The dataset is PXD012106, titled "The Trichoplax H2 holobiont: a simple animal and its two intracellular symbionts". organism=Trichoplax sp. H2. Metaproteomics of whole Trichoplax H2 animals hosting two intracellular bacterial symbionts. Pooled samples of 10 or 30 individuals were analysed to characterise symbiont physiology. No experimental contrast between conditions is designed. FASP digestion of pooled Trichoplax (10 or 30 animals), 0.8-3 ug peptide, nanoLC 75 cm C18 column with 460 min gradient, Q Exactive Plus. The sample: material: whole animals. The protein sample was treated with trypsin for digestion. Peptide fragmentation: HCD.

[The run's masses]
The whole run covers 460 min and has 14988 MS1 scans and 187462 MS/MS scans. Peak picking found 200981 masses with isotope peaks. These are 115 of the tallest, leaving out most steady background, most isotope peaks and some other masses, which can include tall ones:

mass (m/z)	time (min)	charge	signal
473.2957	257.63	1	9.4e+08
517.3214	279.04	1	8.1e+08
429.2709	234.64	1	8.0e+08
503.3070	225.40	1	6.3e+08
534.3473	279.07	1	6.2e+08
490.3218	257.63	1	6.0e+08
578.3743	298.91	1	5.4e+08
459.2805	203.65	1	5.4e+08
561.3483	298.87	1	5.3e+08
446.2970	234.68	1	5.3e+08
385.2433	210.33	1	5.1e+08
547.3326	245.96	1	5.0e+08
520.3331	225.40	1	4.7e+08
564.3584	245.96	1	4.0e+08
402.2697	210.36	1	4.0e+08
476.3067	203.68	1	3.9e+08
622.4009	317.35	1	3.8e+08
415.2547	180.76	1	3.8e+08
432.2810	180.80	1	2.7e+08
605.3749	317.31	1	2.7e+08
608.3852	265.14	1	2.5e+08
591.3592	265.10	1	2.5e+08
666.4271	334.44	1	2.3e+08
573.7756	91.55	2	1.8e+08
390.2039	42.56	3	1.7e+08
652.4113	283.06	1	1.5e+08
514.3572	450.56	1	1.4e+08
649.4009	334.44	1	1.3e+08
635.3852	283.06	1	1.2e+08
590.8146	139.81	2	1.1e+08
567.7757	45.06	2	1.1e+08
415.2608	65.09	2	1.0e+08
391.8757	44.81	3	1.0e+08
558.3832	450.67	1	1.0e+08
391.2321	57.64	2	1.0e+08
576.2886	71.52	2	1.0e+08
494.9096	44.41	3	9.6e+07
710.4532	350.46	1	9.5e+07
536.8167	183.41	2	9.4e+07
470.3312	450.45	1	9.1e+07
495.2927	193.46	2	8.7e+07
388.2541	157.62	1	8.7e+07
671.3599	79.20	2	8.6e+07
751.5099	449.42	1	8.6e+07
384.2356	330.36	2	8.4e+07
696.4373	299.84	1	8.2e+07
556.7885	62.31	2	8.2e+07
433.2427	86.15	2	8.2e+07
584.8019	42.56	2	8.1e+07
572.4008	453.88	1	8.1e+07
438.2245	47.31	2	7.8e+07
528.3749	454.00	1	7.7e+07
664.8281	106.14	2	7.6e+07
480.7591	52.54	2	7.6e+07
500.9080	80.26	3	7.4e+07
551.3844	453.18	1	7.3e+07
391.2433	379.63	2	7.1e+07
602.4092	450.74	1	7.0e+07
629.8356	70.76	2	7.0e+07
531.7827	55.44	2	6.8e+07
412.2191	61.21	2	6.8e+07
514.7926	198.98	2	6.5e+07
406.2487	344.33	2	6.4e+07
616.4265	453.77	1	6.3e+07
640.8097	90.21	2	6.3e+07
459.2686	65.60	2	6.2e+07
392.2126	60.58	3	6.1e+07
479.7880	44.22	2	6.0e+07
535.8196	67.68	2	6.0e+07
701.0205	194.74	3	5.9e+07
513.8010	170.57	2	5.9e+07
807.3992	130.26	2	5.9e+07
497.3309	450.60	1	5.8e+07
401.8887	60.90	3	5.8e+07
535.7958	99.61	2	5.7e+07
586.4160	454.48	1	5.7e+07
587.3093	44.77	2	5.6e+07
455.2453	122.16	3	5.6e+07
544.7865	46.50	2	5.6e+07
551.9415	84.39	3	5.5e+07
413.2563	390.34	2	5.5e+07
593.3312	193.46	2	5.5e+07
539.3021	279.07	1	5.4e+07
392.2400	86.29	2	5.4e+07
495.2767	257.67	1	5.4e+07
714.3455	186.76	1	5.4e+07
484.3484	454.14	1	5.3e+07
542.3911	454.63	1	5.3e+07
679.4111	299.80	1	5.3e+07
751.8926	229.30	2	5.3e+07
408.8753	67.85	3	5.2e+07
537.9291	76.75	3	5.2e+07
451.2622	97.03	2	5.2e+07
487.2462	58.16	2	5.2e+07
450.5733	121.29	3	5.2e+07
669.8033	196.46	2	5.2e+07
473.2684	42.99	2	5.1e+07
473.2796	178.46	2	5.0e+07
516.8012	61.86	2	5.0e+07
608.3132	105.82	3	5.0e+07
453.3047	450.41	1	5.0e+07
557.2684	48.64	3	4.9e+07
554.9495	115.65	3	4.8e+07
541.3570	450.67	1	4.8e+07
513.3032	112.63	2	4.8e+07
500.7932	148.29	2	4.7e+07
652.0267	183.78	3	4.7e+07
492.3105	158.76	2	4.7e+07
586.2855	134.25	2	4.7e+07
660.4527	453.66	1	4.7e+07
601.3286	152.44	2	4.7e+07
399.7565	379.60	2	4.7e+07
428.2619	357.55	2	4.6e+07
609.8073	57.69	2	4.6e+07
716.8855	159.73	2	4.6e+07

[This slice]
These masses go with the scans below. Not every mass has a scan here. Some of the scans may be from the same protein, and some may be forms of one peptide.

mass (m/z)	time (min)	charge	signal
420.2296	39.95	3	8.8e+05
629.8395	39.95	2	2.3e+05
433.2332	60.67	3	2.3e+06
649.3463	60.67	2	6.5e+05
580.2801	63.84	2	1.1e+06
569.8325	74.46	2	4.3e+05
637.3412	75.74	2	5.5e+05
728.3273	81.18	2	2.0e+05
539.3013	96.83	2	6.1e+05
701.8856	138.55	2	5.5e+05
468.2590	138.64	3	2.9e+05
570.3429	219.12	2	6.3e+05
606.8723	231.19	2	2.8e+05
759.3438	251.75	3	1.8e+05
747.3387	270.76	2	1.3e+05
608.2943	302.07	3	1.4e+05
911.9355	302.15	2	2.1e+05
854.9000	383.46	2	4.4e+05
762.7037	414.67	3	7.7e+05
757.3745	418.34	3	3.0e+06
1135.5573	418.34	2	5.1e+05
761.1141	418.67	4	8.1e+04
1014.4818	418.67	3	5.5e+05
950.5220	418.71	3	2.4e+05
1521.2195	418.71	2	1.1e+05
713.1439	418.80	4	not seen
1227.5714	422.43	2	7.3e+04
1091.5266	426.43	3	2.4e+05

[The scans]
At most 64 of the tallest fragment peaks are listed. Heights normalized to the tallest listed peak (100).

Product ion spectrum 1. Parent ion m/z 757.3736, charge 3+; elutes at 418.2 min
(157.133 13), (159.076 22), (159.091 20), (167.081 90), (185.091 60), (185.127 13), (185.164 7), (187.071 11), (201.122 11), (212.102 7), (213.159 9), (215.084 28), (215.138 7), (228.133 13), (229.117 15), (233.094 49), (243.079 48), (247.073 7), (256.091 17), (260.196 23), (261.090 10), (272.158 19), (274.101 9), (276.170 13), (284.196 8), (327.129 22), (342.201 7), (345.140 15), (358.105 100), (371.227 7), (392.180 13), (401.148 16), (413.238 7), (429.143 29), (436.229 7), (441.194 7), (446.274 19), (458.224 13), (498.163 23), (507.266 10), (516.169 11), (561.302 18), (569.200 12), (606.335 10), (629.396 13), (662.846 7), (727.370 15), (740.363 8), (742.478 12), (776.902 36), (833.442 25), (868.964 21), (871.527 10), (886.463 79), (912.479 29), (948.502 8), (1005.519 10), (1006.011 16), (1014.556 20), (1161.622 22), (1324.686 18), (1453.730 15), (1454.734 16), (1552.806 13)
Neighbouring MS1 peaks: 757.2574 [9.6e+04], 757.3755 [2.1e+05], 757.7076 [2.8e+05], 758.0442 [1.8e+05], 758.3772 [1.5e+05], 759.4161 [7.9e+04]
Annotated peaks: 157.133 int(AI-CO); 159.076 int(AS); 159.091 W immonium; 185.127 int(AI); 185.164 int(IV-CO); 187.071 int(DA); 201.122 int(VE-CO); 213.159 int(IV); 229.117 int(VE); 233.094 a2; 243.079 b2-H2O; 247.073 int(MD); 256.091 int(DAS-H2O); 260.196 y2; 261.090 b2; 272.158 int(SAI); 274.101 int(DAS); 276.170 int(FK); 284.196 int(AIV); 342.201 int(IVE); 345.140 int(DASA); 358.105 b3-H2O; 371.227 int(SAIV); 392.180 int(VEY); 413.238 int(AIVE); 429.143 b4-H2O; 441.194 int(PLDD); 446.274 y3; 516.169 b5-H2O; 561.302 y4; 662.846 y10++; 727.370 y11++; 740.363 int(PLDDWL); 776.902 y12++; 833.442 y13++; 868.964 y14++; 886.463 y7; 912.479 y15++; 1005.519 y17++; 1014.556 y8; 1161.622 y9; 1324.686 y10; 1453.730 y11; 1454.734 y11 M+1; 1552.806 y12
Likeliest peptide: EMDASAIVEYFKPLDDWLK
Posterior probability: 99%
From: Angiotensin-converting enzyme (TRIADDRAFT_37492, B3RUA8, Trichoplax adhaerens)

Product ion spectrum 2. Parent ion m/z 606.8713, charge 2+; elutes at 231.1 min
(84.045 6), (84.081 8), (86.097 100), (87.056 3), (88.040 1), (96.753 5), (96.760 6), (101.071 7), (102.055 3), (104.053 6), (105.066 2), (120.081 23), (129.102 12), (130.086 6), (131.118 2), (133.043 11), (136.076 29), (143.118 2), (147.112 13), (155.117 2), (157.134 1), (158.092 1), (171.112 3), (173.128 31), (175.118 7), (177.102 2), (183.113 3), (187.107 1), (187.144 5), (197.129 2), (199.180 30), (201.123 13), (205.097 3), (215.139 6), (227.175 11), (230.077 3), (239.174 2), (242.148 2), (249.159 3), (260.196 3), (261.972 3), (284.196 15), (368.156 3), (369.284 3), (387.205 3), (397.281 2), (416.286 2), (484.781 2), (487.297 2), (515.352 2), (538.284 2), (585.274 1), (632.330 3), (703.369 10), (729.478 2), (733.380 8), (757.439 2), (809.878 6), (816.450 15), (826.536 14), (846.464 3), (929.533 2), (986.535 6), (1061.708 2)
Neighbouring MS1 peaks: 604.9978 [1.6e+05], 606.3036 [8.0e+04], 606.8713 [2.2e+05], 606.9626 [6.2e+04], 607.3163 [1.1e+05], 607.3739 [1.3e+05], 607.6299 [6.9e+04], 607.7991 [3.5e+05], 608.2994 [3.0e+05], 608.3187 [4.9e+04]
Annotated peaks: 84.045 Q-NH3 immonium; 86.097 L/I immonium; 88.040 D immonium; 101.071 Q immonium; 143.118 a2; 158.092 y1-NH3; 171.112 b2; 175.118 y1; 284.196 b3; 369.284 a4; 397.281 b4; 487.297 y4; 703.369 y6; 816.450 y7; 929.533 y8
Likeliest peptide: IGLIITDAQLR
Posterior probability: 99%
From: ANK_REP_REGION domain-containing protein (TRIADDRAFT_60399, B3S843, Trichoplax adhaerens)

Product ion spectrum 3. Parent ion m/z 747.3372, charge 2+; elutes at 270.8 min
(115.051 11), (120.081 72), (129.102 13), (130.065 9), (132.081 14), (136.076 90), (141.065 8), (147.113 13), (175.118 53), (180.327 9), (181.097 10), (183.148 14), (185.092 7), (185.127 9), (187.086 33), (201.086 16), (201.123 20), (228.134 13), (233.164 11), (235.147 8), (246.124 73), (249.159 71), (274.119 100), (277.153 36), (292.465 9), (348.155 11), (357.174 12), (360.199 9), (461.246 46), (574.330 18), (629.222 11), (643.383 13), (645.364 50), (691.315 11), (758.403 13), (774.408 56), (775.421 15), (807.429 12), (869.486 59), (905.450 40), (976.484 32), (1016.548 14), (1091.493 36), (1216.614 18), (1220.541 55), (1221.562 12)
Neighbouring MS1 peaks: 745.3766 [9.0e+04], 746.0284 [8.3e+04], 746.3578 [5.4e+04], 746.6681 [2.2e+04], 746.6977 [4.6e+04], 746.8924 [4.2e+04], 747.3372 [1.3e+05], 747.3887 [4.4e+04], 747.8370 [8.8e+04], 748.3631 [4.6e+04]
Annotated peaks: 175.118 y1; 185.127 int(AI); 201.086 int(EA); 246.124 a2; 274.119 b2; 360.199 y3; 461.246 y4; 574.330 y5; 645.364 y6; 774.408 y7; 905.450 y8; 976.484 y9
Likeliest peptide: SWEDAMEAITGQR
Posterior probability: 99%
From: Angiotensin-converting enzyme (TRIADDRAFT_37492, B3RUA8, Trichoplax adhaerens)

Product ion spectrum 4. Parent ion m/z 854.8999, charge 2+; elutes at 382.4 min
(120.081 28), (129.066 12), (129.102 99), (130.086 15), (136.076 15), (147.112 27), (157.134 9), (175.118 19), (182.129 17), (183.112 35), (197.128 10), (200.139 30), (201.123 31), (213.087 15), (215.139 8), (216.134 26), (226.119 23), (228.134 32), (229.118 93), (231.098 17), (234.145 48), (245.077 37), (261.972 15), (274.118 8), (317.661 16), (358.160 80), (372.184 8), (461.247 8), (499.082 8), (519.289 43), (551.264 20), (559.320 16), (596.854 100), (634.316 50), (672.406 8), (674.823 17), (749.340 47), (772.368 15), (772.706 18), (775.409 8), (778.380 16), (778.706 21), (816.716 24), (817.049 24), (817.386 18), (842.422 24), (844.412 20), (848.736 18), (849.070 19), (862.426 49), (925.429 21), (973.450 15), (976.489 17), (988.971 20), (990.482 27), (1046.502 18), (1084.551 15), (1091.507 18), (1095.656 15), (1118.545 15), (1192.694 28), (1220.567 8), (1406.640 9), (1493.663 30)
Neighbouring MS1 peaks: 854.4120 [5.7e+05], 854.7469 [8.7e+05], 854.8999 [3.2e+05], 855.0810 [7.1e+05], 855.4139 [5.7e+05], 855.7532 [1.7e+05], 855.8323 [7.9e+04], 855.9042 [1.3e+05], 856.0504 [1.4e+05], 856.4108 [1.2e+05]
Against scan 3, this peptide measures about 215.13 Da heavier. The peaks in common include that scan's y1, y4 and y9.
Annotated peaks: 175.118 y1; 216.134 b2; 461.247 y4; 976.489 y9; 1091.507 y10; 1220.567 y11; 1406.640 b13; 1493.663 y13
Likeliest peptide: SKSWEDAMEAITGQR
Posterior probability: 90%
From: Angiotensin-converting enzyme (TRIADDRAFT_37492, B3RUA8, Trichoplax adhaerens)
Probably co-isolated: IDELNKEIEETEQQLDDRESK, 3+, precursor 854.41. Ions: 147.112 y1; 229.118 b2; 234.145 y2; 358.160 b3; 519.289 y4; 634.316 y5; 749.340 y6; 842.422 b7; 862.426 y7; 990.482 y8; 1084.551 b9; 1118.545 y9

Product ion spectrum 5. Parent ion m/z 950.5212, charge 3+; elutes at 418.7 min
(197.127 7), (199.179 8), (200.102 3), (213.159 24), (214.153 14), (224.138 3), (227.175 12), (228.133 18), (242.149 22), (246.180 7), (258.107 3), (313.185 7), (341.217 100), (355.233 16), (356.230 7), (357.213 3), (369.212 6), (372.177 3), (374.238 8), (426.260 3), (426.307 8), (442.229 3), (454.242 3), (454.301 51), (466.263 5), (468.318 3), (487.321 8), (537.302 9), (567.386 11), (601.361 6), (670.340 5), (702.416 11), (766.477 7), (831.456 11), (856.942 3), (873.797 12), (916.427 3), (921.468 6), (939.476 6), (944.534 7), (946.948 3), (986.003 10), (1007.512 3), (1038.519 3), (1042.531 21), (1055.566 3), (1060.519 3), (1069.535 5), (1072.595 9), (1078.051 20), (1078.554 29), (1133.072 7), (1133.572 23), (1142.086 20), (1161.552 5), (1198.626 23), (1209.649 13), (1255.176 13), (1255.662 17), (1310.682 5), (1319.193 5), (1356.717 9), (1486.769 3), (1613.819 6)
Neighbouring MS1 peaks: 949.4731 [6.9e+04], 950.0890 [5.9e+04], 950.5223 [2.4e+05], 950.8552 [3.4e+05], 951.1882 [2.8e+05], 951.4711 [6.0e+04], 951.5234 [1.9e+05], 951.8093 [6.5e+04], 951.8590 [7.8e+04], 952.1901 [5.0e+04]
Annotated peaks: 199.179 int(LI-CO); 200.102 int(QA); 213.159 b2; 214.153 int(QL-CO); 227.175 int(LI); 228.133 int(VQ); 242.149 int(QL); 246.180 y2; 258.107 int(QE); 313.185 int(IQA); 341.217 b3; 355.233 int(QLI); 356.230 y3-H2O; 357.213 y3-NH3; 372.177 int(LEE); 374.238 y3; 426.307 a4; 442.229 int(QALE); 454.301 b4; 487.321 y4; 567.386 b5; 601.361 y5; 702.416 y6; 766.477 b7; 831.456 y7; 856.942 y14++; 921.468 y15++; 944.534 y8; 986.003 y16++; 1042.531 y17++; 1055.566 y9-NH3; 1069.535 y18-NH3++; 1072.595 y9; 1078.051 y18++; 1078.554 y18++ M+1; 1133.072 y19-H2O++; 1133.572 y19-NH3++; 1142.086 y19++; 1198.626 y20++; 1209.649 y10; 1255.176 y21++; 1310.682 y22-NH3++; 1319.193 y22++; 1356.717 y11; 1613.819 y13
Likeliest peptide: IVQLIQALEEVQEFHQLETNLQVK
Posterior probability: 99%
From: WASH complex subunit strumpellin (TRIADDRAFT_27621, B3S1C5, Trichoplax adhaerens)

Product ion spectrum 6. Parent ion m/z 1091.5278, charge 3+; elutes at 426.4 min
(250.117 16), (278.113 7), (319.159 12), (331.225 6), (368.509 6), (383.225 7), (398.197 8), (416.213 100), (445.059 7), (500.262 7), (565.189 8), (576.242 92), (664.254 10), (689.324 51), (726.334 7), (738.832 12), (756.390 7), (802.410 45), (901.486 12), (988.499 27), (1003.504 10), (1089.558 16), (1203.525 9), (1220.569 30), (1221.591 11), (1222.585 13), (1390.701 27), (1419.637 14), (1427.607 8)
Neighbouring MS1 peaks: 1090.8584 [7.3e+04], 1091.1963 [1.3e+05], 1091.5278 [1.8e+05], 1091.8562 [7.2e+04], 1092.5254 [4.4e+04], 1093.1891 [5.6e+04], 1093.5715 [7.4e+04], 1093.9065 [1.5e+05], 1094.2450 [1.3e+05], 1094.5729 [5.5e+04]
Annotated peaks: 250.117 a2; 278.113 b2; 319.159 y3; 416.213 y4; 565.189 b5; 576.242 y5; 664.254 b6; 689.324 y6; 802.410 y7; 901.486 y8; 1089.558 y10; 1390.701 y13; 1419.637 b13
Likeliest peptide: NYDGDVQSDLLAQGFGSLGLMTSVLLC[+57.0215]PDGK isolated at M+2
Posterior probability: 90%
From: Isocitrate dehydrogenase [NADP] (TRIADDRAFT_23270, B3RRC0, Trichoplax adhaerens)

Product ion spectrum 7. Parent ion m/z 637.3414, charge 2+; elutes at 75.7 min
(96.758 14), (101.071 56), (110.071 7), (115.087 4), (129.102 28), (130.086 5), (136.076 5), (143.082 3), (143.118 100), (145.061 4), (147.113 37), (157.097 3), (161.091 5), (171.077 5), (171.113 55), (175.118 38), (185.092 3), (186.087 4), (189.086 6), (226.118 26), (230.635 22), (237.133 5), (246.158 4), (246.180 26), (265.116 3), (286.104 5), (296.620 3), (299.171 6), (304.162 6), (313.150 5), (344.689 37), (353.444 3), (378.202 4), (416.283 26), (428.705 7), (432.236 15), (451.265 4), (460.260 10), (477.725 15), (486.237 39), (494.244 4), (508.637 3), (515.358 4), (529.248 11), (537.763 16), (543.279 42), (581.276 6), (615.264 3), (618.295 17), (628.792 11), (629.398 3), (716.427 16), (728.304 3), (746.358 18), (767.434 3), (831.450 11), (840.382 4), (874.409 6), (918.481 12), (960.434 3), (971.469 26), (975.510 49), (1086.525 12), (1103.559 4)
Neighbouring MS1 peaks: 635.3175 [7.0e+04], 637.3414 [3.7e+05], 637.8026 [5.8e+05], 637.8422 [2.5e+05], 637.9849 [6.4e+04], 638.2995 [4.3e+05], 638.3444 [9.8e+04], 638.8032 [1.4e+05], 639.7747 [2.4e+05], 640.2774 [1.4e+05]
Annotated peaks: 101.071 Q immonium; 129.102 y1-H2O; 130.086 y1-NH3; 143.118 a2; 145.061 int(GS); 147.113 y1; 157.097 int(VG); 171.113 b2; 186.087 int(QG); 246.180 y2; 299.171 b3; 416.283 y4; 515.358 y5; 543.279 y11-H2O++; 629.398 y6; 716.427 y7; 831.450 y8; 840.382 b9-H2O; 918.481 y9; 975.510 y10; 1086.525 y11-NH3; 1103.559 y11
Likeliest peptide: AVQGSDSNVGIVK
Posterior probability: 99%
From: ANK_REP_REGION domain-containing protein (TRIADDRAFT_60399, B3S843, Trichoplax adhaerens)

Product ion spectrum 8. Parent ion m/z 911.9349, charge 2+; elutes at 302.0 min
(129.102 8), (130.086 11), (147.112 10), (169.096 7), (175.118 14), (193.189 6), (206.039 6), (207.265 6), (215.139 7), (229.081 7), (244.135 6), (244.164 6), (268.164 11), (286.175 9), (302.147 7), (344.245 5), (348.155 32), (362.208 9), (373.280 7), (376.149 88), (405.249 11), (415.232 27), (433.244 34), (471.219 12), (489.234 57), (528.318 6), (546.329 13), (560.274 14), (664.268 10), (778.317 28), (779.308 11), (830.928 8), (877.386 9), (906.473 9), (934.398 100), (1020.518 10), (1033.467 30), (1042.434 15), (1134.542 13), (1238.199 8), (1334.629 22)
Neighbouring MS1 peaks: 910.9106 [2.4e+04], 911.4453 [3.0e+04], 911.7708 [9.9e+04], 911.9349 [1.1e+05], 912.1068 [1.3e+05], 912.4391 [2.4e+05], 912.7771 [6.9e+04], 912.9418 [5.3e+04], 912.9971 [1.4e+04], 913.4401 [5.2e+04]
Annotated peaks: 129.102 y1-H2O; 130.086 y1-NH3; 147.112 y1; 215.139 int(TL); 229.081 b2; 348.155 a3; 373.280 y3; 376.149 b3; 471.219 b4-H2O; 489.234 b4; 560.274 b5; 906.473 y8; 1020.518 y9; 1134.542 y10; 1334.629 y12
Likeliest peptide: [+42.0106]-ADFLAENNSC[+57.0215]GQTLLK
Posterior probability: 99%
From: WASH complex subunit strumpellin (TRIADDRAFT_27621, B3S1C5, Trichoplax adhaerens)

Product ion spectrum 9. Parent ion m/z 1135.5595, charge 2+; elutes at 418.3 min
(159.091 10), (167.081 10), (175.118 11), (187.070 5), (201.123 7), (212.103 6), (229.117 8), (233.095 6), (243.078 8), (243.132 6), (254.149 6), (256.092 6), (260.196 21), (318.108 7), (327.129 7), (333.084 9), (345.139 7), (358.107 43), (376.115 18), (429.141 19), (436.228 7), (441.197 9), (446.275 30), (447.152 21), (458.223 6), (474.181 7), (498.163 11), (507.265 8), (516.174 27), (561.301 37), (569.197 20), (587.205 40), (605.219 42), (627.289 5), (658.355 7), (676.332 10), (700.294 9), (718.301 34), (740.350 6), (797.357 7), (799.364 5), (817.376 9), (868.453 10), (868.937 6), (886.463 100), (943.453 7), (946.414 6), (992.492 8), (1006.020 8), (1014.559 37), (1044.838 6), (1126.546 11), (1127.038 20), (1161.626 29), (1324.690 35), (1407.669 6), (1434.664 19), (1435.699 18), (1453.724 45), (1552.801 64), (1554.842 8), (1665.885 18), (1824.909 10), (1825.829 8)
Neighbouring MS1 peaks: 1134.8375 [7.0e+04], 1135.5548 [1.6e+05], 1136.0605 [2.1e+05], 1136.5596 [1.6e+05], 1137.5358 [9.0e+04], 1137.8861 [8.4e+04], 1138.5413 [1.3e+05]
The same neutral mass as scan 1, at another charge and at about the same time. Shared peaks include scan 1's y3, y4, y7, y8, y9, y10, y11 and y12.
Annotated peaks: 159.091 W immonium; 187.070 int(DA); 201.123 int(VE-CO); 229.117 int(VE); 233.095 a2; 243.078 b2-H2O; 260.196 y2; 345.139 int(DASA); 358.107 b3-H2O; 376.115 b3; 429.141 b4-H2O; 441.197 int(PLDD); 446.275 y3; 447.152 b4; 516.174 b5-H2O; 561.301 y4; 587.205 b6-H2O; 605.219 b6; 676.332 y5; 700.294 b7-H2O; 718.301 b7; 799.364 b8-H2O; 817.376 b8; 868.453 y7-H2O; 886.463 y7; 946.414 b9; 1014.559 y8; 1126.546 precursor-H2O++; 1127.038 precursor-NH3++; 1161.626 y9; 1324.690 y10; 1453.724 y11; 1552.801 y12; 1665.885 y13
Likeliest peptide: EMDASAIVEYFKPLDDWLK
Posterior probability: 99%
From: Angiotensin-converting enzyme (TRIADDRAFT_37492, B3RUA8, Trichoplax adhaerens)

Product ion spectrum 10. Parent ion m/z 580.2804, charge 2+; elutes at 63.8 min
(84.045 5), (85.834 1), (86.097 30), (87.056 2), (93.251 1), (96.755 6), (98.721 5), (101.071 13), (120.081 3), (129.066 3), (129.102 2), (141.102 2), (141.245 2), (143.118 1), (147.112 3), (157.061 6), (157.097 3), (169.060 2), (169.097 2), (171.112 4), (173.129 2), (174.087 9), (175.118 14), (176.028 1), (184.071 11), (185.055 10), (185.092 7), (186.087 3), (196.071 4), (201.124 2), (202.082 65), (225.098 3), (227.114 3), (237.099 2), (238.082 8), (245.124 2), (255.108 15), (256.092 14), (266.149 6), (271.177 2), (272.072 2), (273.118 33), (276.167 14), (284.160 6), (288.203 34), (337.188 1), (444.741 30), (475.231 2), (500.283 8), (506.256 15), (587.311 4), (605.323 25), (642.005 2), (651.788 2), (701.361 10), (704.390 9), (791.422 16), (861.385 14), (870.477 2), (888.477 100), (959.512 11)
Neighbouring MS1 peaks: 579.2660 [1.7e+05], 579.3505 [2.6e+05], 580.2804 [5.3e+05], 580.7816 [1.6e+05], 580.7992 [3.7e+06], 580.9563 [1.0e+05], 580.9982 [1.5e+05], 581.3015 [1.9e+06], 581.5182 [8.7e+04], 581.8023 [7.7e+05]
Annotated peaks: 84.045 Q-NH3 immonium; 86.097 L/I immonium; 87.056 N immonium; 101.071 Q immonium; 143.118 a2; 171.112 b2; 175.118 y1; 271.177 a3; 288.203 y2; 500.283 y4; 587.311 y5; 701.361 y6; 861.385 y7
Likeliest peptide: IGQC[+57.0215]NSPDLR
Posterior probability: 99%
From: WASH complex subunit strumpellin (TRIADDRAFT_27621, B3S1C5, Trichoplax adhaerens)

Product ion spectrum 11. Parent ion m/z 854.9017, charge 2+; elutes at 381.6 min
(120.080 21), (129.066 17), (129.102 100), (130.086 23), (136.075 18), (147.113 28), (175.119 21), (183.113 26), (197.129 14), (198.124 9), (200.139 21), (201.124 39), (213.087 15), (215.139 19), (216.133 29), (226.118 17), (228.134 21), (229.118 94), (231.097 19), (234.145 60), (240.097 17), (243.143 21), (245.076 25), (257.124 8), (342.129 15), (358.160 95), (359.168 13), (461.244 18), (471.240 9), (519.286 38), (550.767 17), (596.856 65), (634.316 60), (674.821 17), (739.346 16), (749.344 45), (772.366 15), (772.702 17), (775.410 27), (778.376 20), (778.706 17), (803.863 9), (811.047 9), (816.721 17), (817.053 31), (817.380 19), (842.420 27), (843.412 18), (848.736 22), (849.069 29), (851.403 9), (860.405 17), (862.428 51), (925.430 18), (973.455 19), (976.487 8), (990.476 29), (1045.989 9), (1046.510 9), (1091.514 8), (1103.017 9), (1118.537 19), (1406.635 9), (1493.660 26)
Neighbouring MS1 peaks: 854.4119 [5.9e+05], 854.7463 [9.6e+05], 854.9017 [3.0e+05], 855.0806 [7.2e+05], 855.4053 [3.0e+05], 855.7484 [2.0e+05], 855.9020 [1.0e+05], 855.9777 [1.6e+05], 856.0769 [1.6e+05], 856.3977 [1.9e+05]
Same precursor as scan 4. Shared peaks include scan 4's b2, b13, y1, y4, y9, y10 and y13.
Annotated peaks: 175.119 y1; 198.124 b2-H2O; 216.133 b2; 461.244 y4; 471.240 b4-H2O; 976.487 y9; 1091.514 y10; 1406.635 b13; 1493.660 y13
Likeliest peptide: SKSWEDAMEAITGQR
Posterior probability: 90%
From: Angiotensin-converting enzyme (TRIADDRAFT_37492, B3RUA8, Trichoplax adhaerens)
Probably co-isolated: IDELNKEIEETEQQLDDRESK, 3+, precursor 854.41. Ions: 147.113 y1; 229.118 b2; 234.145 y2; 358.160 b3; 519.286 y4; 634.316 y5; 749.344 y6; 842.420 b7; 862.428 y7; 1118.537 y9

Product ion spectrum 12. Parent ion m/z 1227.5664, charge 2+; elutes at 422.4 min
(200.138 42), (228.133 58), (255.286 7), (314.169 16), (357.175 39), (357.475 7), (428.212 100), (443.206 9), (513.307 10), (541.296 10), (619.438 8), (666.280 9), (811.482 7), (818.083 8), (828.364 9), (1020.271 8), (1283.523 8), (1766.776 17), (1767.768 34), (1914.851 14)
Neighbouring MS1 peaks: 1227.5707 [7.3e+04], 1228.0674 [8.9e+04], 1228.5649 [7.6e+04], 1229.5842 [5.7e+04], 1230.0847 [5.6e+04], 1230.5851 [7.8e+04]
Annotated peaks: 200.138 a2; 228.133 b2; 314.169 int(IEA); 357.175 b3; 428.212 b4; 541.296 b5; 1766.776 y14; 1767.768 y14 M+1
Likeliest peptide: NIEAIFPDYVFNEFYHYVSS
Posterior probability: 90%
From: WASH complex subunit strumpellin (TRIADDRAFT_27621, B3S1C5, Trichoplax adhaerens)

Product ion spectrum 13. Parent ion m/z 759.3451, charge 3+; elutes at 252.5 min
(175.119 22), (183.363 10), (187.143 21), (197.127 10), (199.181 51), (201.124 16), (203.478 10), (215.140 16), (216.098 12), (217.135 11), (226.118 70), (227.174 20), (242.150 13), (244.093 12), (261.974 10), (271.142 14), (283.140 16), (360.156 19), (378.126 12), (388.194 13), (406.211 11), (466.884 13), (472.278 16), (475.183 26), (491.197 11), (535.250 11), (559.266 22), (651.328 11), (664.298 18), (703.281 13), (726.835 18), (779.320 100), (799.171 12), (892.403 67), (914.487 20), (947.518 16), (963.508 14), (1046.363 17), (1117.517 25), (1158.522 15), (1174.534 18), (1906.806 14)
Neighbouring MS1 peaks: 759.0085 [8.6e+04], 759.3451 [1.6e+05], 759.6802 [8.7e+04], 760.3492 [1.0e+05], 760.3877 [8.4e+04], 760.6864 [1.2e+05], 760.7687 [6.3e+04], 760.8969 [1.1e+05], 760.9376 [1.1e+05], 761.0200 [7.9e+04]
Annotated peaks: no ion series assigned
Likeliest peptide: not identified

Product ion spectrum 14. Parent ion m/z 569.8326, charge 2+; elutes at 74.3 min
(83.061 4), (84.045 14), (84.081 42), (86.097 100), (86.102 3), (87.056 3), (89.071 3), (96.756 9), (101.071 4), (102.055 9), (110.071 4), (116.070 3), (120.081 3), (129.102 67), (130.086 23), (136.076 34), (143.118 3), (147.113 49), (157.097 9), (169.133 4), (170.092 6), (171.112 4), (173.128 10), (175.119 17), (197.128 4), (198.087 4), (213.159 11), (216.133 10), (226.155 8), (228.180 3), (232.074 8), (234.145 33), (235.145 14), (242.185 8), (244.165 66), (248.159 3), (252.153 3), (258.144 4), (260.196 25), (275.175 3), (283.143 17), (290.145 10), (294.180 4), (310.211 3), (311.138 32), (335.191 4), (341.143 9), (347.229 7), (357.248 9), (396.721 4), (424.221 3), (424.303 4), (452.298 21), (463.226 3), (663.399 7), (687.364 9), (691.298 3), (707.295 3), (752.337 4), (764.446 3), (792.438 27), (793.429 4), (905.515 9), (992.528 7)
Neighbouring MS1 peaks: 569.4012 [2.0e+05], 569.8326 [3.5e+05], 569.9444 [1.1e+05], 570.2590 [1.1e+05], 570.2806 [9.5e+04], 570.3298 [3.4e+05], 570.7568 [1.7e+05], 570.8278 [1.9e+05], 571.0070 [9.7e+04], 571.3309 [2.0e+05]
Annotated peaks: 84.045 E-H2O immonium; 84.081 K-NH3 immonium; 86.097 L/I immonium; 87.056 N immonium; 102.055 E immonium; 129.102 y1-H2O; 130.086 y1-NH3; 147.113 y1; 216.133 y2-H2O; 228.180 a2; 234.145 y2; 275.175 b5++; 294.180 int(PVP); 341.143 int(PNE); 347.229 y3; 396.721 b7++; 424.303 a4; 452.298 b4; 663.399 b6; 687.364 y6; 764.446 a7; 792.438 b7; 905.515 b8
Likeliest peptide: RVPVPNELSK
Posterior probability: 99%
From: WASH complex subunit strumpellin (TRIADDRAFT_27621, B3S1C5, Trichoplax adhaerens)

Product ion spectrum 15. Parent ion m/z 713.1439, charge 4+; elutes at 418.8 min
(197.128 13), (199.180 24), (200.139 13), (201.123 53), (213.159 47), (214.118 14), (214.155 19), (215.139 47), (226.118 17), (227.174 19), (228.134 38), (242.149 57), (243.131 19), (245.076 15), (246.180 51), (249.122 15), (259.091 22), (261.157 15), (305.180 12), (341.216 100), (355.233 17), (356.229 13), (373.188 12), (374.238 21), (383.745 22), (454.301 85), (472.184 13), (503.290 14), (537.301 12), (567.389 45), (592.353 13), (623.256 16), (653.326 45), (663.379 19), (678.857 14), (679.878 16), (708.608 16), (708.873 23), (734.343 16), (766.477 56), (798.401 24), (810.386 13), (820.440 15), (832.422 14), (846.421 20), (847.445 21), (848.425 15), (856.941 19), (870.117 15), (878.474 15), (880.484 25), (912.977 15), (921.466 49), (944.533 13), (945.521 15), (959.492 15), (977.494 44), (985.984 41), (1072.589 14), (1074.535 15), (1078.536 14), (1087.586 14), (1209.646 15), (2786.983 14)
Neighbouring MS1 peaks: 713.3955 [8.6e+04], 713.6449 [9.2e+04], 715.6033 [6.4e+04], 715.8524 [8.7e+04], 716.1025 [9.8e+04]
Same neutral mass as scan 5, in a different charge state and at about the same time. Recurring here: scan 5's y2, y3, y8, y9, y10, y14++, y15++ and y16++.
Annotated peaks: 199.180 int(LI-CO); 200.139 int(VQ-CO); 213.159 b2; 214.155 int(QL-CO); 215.139 int(LE-CO); 227.174 int(LI); 228.134 int(VQ); 242.149 int(QL); 243.131 int(LE); 246.180 y2; 259.091 int(EE); 341.216 b3; 355.233 int(QLI); 356.229 y3-H2O; 374.238 y3; 454.301 b4; 567.389 b5; 678.857 y11++; 708.873 precursor-NH3++++; 766.477 b7; 798.401 y13-H2O++; 848.425 y14-NH3++; 856.941 y14++; 921.466 y15++; 944.533 y8; 985.984 y16++; 1072.589 y9; 1209.646 y10
Likeliest peptide: IVQLIQALEEVQEFHQLETNLQVK
Posterior probability: 99%
From: WASH complex subunit strumpellin (TRIADDRAFT_27621, B3S1C5, Trichoplax adhaerens)

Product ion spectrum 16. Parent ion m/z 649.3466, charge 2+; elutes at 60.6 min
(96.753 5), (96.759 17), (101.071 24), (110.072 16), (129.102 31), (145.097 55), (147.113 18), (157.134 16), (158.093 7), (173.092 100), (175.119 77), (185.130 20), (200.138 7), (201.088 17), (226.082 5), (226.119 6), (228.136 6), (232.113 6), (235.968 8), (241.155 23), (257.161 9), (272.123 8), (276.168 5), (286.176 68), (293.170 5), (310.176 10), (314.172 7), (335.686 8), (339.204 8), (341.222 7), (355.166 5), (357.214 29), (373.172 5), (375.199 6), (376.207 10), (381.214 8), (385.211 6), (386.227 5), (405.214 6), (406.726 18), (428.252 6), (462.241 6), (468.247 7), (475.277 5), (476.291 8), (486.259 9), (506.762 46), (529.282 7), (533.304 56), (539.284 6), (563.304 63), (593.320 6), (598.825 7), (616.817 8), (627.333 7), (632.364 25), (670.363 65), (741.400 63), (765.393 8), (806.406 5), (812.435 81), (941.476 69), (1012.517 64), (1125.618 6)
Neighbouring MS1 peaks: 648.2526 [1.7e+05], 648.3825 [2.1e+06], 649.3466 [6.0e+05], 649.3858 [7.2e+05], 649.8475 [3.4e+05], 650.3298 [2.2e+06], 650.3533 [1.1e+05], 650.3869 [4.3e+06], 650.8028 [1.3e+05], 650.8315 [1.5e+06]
Annotated peaks: 110.072 H immonium; 145.097 a2; 157.134 int(AL-CO); 158.093 y1-NH3; 173.092 b2; 175.119 y1; 185.130 int(AL); 201.088 int(AE); 272.123 int(AEA); 276.168 y2; 286.176 b3; 314.172 int(LAE); 335.686 y6++; 339.204 b4-H2O; 357.214 b4; 385.211 int(ALAE); 406.726 y8++; 468.247 b5-H2O; 486.259 b5; 506.762 y10++; 533.304 y5; 539.284 b6-H2O; 563.304 y11++; 598.825 y12++; 670.363 y6; 741.400 y7; 765.393 b8; 812.435 y8; 941.476 y9; 1012.517 y10
Likeliest peptide: TALAEAAHGTVTR
Posterior probability: 99%
From: Isocitrate dehydrogenase [NADP] (TRIADDRAFT_23270, B3RRC0, Trichoplax adhaerens)

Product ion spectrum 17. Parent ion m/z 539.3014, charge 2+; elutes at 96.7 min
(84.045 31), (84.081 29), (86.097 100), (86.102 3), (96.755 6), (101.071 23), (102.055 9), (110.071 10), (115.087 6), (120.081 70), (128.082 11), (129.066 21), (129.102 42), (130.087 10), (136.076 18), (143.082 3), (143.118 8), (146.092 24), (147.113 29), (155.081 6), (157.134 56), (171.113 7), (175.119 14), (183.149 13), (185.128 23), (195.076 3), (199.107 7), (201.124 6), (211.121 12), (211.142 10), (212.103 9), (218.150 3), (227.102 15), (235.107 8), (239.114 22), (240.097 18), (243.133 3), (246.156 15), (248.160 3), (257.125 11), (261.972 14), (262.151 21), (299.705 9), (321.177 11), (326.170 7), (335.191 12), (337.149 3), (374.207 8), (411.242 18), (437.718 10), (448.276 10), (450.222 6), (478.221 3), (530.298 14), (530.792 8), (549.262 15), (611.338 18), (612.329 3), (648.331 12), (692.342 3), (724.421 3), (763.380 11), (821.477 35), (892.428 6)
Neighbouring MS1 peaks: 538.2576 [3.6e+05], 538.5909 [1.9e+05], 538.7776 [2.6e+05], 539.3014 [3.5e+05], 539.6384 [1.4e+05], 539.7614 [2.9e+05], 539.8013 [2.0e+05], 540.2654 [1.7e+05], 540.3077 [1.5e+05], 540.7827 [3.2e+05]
Annotated peaks: 84.045 Q-NH3 immonium; 84.081 K-NH3 immonium; 86.097 L/I immonium; 101.071 a1; 129.102 y1-H2O; 130.087 y1-NH3; 136.076 Y immonium; 147.113 y1; 239.114 b2-H2O; 240.097 b2-NH3; 248.160 y2; 257.125 b2; 335.191 y3; 337.149 b3-NH3; 374.207 int(PLY); 411.242 y7++; 448.276 y4; 530.298 precursor-H2O++; 530.792 precursor-NH3++; 611.338 y5; 724.421 y6; 821.477 y7
Likeliest peptide: QQPLYLSTK
Posterior probability: 99%
From: Isocitrate dehydrogenase [NADP] (TRIADDRAFT_23270, B3RRC0, Trichoplax adhaerens)

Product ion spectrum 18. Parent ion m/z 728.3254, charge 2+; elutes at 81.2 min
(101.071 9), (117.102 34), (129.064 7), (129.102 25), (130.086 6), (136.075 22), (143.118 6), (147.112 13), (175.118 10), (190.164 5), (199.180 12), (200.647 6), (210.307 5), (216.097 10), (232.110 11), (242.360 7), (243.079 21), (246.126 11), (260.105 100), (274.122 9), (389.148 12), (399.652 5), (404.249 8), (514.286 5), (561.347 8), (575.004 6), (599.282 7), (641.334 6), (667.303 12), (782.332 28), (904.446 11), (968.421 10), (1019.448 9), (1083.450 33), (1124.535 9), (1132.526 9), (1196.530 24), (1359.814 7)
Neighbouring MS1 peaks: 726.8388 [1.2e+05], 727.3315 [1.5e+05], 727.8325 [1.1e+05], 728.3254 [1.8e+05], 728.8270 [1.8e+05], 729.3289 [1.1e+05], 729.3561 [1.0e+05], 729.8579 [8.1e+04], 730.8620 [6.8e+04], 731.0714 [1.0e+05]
Annotated peaks: 101.071 Q immonium; 129.102 y1-H2O; 130.086 y1-NH3; 147.112 y1; 232.110 a2; 246.126 int(C[+57.0215]I-CO); 260.105 b2; 274.122 int(C[+57.0215]I); 389.148 int(C[+57.0215]ID); 667.303 y6; 782.332 y7; 968.421 y9; 1083.450 y10; 1196.530 y11
Likeliest peptide: VC[+57.0215]IDSVDSGQM[+15.9949]TK
Posterior probability: 99%
From: Isocitrate dehydrogenase [NADP] (TRIADDRAFT_23270, B3RRC0, Trichoplax adhaerens)

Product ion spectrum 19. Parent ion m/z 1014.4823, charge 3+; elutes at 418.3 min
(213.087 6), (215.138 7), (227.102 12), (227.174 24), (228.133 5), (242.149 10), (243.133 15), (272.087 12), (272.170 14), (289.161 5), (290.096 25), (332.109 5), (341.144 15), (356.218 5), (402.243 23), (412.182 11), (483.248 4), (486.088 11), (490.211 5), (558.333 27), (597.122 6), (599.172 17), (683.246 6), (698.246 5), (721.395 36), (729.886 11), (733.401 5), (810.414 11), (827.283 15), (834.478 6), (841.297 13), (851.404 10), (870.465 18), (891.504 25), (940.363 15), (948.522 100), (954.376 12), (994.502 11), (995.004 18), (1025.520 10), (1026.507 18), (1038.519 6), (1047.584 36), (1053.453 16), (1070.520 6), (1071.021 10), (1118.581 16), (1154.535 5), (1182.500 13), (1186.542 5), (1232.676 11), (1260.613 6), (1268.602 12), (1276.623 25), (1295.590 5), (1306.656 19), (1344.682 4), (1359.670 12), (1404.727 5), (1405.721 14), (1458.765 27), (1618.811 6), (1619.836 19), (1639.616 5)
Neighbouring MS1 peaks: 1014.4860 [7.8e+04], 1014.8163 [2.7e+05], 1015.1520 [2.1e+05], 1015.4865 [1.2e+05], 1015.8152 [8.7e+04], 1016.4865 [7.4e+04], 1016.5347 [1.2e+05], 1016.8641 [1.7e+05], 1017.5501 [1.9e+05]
Annotated peaks: 272.087 b3-H2O; 272.170 y2; 290.096 b3; 490.211 b5; 733.401 y6; 810.414 y13++; 870.465 y7; 1070.520 y17++; 1071.021 y17++ M+1; 1276.623 y21++; 1359.670 y11; 1619.836 y13
Likeliest peptide: SSDLSPDVTNC[+57.0215]FVFLDNFIHYANIPR
Posterior probability: 90%
From: WASH complex subunit strumpellin (TRIADDRAFT_27621, B3S1C5, Trichoplax adhaerens)

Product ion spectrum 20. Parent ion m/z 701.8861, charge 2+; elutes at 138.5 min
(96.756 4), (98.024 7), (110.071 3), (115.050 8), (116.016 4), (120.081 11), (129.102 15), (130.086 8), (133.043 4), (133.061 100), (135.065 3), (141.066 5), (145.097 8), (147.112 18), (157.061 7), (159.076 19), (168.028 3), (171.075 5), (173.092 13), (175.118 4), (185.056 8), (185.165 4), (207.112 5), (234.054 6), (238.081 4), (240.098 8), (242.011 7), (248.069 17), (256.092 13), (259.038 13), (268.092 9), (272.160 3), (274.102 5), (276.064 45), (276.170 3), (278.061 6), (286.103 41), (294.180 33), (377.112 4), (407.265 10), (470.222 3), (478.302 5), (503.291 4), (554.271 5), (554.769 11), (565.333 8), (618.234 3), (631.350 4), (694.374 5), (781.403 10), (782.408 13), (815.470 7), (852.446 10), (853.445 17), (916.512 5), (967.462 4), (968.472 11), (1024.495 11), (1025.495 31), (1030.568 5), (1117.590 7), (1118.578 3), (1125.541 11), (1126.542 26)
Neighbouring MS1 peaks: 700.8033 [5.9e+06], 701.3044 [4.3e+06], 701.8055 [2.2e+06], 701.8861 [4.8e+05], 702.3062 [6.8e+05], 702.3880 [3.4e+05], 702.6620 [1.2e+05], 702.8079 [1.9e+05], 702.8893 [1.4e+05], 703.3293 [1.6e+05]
Annotated peaks: 145.097 a2; 173.092 b2; 175.118 y1; 470.222 b5-NH3; 503.291 y4; 631.350 y5; 815.470 y7; 916.512 y8; 1030.568 y9; 1117.590 y10
Likeliest peptide: TALSNTIAQTNLR
Posterior probability: 90%
From: WASH complex subunit strumpellin (TRIADDRAFT_27621, B3S1C5, Trichoplax adhaerens)
Probably co-isolated: DC[+57.0215]TGDASESAIFK, 2+, precursor 700.80. Ions: 147.112 y1; 276.064 b2; 294.180 y2; 377.112 b3; 407.265 y3; 478.302 y4; 565.333 y5; 694.374 y6; 781.403 y7; 852.446 y8; 1024.495 y10; 1125.541 y11

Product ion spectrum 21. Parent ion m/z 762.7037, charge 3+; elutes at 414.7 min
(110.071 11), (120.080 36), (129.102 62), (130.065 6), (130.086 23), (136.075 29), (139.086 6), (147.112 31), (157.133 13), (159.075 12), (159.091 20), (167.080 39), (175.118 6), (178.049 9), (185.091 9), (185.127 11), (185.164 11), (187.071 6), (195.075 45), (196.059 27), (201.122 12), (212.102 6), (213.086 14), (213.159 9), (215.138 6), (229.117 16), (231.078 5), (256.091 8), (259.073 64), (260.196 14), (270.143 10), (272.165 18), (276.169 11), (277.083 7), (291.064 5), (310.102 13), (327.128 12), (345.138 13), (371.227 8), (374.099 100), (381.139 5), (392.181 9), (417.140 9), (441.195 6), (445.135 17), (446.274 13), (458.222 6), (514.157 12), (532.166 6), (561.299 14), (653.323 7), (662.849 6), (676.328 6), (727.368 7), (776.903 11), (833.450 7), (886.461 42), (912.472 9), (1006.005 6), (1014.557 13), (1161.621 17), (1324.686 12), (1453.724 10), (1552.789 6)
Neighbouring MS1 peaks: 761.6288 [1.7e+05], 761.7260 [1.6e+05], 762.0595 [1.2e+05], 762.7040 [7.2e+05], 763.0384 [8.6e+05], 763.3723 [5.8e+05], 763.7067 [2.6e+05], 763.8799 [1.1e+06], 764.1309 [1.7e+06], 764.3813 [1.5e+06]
Against scan 9, the neutral mass is about 15.98 Da heavier. The peaks in common include scan 9's y4, y5, y7, y8, y9, y10, y11 and y12.
Annotated peaks: 120.080 F immonium; 129.102 y1-H2O; 130.086 y1-NH3; 136.075 Y immonium; 147.112 y1; 157.133 int(AI-CO); 159.075 int(AS); 159.091 W immonium; 185.127 int(AI); 185.164 int(IV-CO); 187.071 int(DA); 201.122 int(VE-CO); 213.086 b2-CH4SO; 213.159 int(IV); 229.117 int(VE); 259.073 b2-H2O; 260.196 y2; 276.169 int(FK); 277.083 b2; 345.138 int(DASA); 371.227 int(SAIV); 374.099 b3-H2O; 392.181 int(VEY); 417.140 int(DDW); 441.195 int(PLDD); 445.135 b4-H2O; 446.274 y3; 532.166 b5-H2O; 561.299 y4; 662.849 y10++; 676.328 y5; 727.368 y11++; 776.903 y12++; 833.450 y13++; 886.461 y7; 912.472 y15++; 1014.557 y8; 1161.621 y9; 1324.686 y10; 1453.724 y11; 1552.789 y12
Likeliest peptide: EM[+15.9949]DASAIVEYFKPLDDWLK
Posterior probability: 99%
From: Angiotensin-converting enzyme (TRIADDRAFT_37492, B3RUA8, Trichoplax adhaerens)

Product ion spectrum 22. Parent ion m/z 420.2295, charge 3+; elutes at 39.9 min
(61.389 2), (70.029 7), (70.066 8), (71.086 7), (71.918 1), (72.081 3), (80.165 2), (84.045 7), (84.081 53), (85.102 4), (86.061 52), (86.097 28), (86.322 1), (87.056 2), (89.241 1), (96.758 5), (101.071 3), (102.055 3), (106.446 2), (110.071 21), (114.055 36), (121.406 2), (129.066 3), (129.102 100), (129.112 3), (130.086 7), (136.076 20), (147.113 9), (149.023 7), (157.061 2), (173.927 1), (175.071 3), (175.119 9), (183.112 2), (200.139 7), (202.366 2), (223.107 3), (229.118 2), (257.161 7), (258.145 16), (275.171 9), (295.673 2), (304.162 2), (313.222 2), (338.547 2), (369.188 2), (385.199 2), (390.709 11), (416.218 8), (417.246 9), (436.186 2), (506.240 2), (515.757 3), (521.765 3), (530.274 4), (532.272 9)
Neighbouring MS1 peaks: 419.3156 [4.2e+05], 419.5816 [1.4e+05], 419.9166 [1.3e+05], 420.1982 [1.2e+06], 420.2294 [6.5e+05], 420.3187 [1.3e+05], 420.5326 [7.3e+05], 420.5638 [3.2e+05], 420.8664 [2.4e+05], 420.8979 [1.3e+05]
Annotated peaks: 84.045 E-H2O immonium; 84.081 K-NH3 immonium; 86.097 L/I immonium; 87.056 N immonium; 102.055 E immonium; 129.112 R immonium; 175.119 y1; 183.112 b2-NH3; 200.139 b2; 304.162 y2; 313.222 b3; 416.218 y7++; 417.246 y3; 521.765 y9-NH3++; 530.274 y9++; 532.272 y4
Likeliest peptide: AKLDGNKDLER
Posterior probability: 99%
From: Isocitrate dehydrogenase [NADP] (TRIADDRAFT_23270, B3RRC0, Trichoplax adhaerens)

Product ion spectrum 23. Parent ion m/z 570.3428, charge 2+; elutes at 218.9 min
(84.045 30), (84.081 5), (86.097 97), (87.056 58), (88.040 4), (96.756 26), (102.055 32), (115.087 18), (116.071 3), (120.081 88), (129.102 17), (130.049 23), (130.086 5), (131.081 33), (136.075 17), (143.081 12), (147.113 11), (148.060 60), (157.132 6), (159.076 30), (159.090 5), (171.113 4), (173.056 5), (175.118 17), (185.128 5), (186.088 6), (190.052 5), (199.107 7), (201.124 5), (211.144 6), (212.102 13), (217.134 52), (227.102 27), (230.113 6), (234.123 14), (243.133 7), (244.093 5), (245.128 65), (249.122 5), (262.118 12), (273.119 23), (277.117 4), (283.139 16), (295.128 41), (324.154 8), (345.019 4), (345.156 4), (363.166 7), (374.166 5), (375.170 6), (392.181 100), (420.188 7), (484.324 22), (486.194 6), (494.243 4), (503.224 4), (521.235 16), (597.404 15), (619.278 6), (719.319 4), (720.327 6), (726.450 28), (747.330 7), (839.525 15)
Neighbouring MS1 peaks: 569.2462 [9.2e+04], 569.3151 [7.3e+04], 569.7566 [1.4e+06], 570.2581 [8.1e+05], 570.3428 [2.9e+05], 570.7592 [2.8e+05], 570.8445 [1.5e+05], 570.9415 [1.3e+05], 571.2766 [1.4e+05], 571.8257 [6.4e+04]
Annotated peaks: 84.045 E-H2O immonium; 86.097 L/I immonium; 102.055 E immonium; 115.087 a2; 143.081 b2; 175.118 y1; 212.102 b3-H2O; 230.113 b3; 283.139 b4-H2O; 484.324 y4; 597.404 y5; 726.450 y6; 839.525 y7
Likeliest peptide: AASALELPLVR
Posterior probability: 99%
From: WASH complex subunit strumpellin (TRIADDRAFT_27621, B3S1C5, Trichoplax adhaerens)

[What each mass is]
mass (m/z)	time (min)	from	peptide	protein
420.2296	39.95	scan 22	AKLDGNKDLER	Isocitrate dehydrogenase [NADP] (B3RRC0)
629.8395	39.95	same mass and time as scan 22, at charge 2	AKLDGNKDLER	Isocitrate dehydrogenase [NADP] (B3RRC0)
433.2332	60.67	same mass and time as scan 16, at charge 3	TALAEAAHGTVTR	Isocitrate dehydrogenase [NADP] (B3RRC0)
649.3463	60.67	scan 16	TALAEAAHGTVTR	Isocitrate dehydrogenase [NADP] (B3RRC0)
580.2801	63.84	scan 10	IGQC[+57.0215]NSPDLR	WASH complex subunit strumpellin (B3S1C5)
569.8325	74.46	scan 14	RVPVPNELSK	WASH complex subunit strumpellin (B3S1C5)
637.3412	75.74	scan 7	AVQGSDSNVGIVK	ANK_REP_REGION domain-containing protein (B3S843)
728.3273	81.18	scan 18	VC[+57.0215]IDSVDSGQM[+15.9949]TK	Isocitrate dehydrogenase [NADP] (B3RRC0)
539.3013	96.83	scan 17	QQPLYLSTK	Isocitrate dehydrogenase [NADP] (B3RRC0)
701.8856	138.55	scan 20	TALSNTIAQTNLR	WASH complex subunit strumpellin (B3S1C5)
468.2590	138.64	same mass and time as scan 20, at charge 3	TALSNTIAQTNLR	WASH complex subunit strumpellin (B3S1C5)
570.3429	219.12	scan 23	AASALELPLVR	WASH complex subunit strumpellin (B3S1C5)
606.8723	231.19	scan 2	IGLIITDAQLR	ANK_REP_REGION domain-containing protein (B3S843)
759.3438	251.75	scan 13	not assigned	-
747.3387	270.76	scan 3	SWEDAMEAITGQR	Angiotensin-converting enzyme (B3RUA8)
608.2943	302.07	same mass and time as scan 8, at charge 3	[+42.0106]-ADFLAENNSC[+57.0215]GQTLLK	WASH complex subunit strumpellin (B3S1C5)
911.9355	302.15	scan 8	[+42.0106]-ADFLAENNSC[+57.0215]GQTLLK	WASH complex subunit strumpellin (B3S1C5)
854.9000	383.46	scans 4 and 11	SKSWEDAMEAITGQR	Angiotensin-converting enzyme (B3RUA8)
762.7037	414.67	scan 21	EM[+15.9949]DASAIVEYFKPLDDWLK	Angiotensin-converting enzyme (B3RUA8)
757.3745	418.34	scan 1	EMDASAIVEYFKPLDDWLK	Angiotensin-converting enzyme (B3RUA8)
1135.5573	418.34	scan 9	EMDASAIVEYFKPLDDWLK	Angiotensin-converting enzyme (B3RUA8)
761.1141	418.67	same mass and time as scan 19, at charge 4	SSDLSPDVTNC[+57.0215]FVFLDNFIHYANIPR	WASH complex subunit strumpellin (B3S1C5)
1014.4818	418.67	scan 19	SSDLSPDVTNC[+57.0215]FVFLDNFIHYANIPR	WASH complex subunit strumpellin (B3S1C5)
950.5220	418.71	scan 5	IVQLIQALEEVQEFHQLETNLQVK	WASH complex subunit strumpellin (B3S1C5)
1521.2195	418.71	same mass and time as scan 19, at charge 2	SSDLSPDVTNC[+57.0215]FVFLDNFIHYANIPR	WASH complex subunit strumpellin (B3S1C5)
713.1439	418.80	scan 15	IVQLIQALEEVQEFHQLETNLQVK	WASH complex subunit strumpellin (B3S1C5)
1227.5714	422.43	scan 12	NIEAIFPDYVFNEFYHYVSS	WASH complex subunit strumpellin (B3S1C5)
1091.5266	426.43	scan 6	NYDGDVQSDLLAQGFGSLGLMTSVLLC[+57.0215]PDGK isolated at M+2	Isocitrate dehydrogenase [NADP] (B3RRC0)

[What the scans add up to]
- Scans 1, 3, 4, 9, 11 and 21: 3 peptides of Angiotensin-converting enzyme (TRIADDRAFT_37492, B3RUA8, Trichoplax adhaerens). These scans cover residues 1043-1076 of its 1127 residues.
- Scans 2 and 7: 2 peptides of ANK_REP_REGION domain-containing protein (TRIADDRAFT_60399, B3S843, Trichoplax adhaerens). These scans cover residues 457-467 and 845-857 of its 965 residues.
- Scans 5, 8, 10, 12, 14, 15, 19, 20 and 23: 8 peptides of WASH complex subunit strumpellin (TRIADDRAFT_27621, B3S1C5, Trichoplax adhaerens). These scans cover residues 2-17, 214-223, 312-324, 497-520, 588-608, 1119-1144 and 1146-1165 of its 1165 residues.
- Scans 6, 16, 17, 18 and 22: 5 peptides of Isocitrate dehydrogenase [NADP] (TRIADDRAFT_23270, B3RRC0, Trichoplax adhaerens). These scans cover residues 208-216, 275-318, 348-358 and 366-378 of its 414 residues.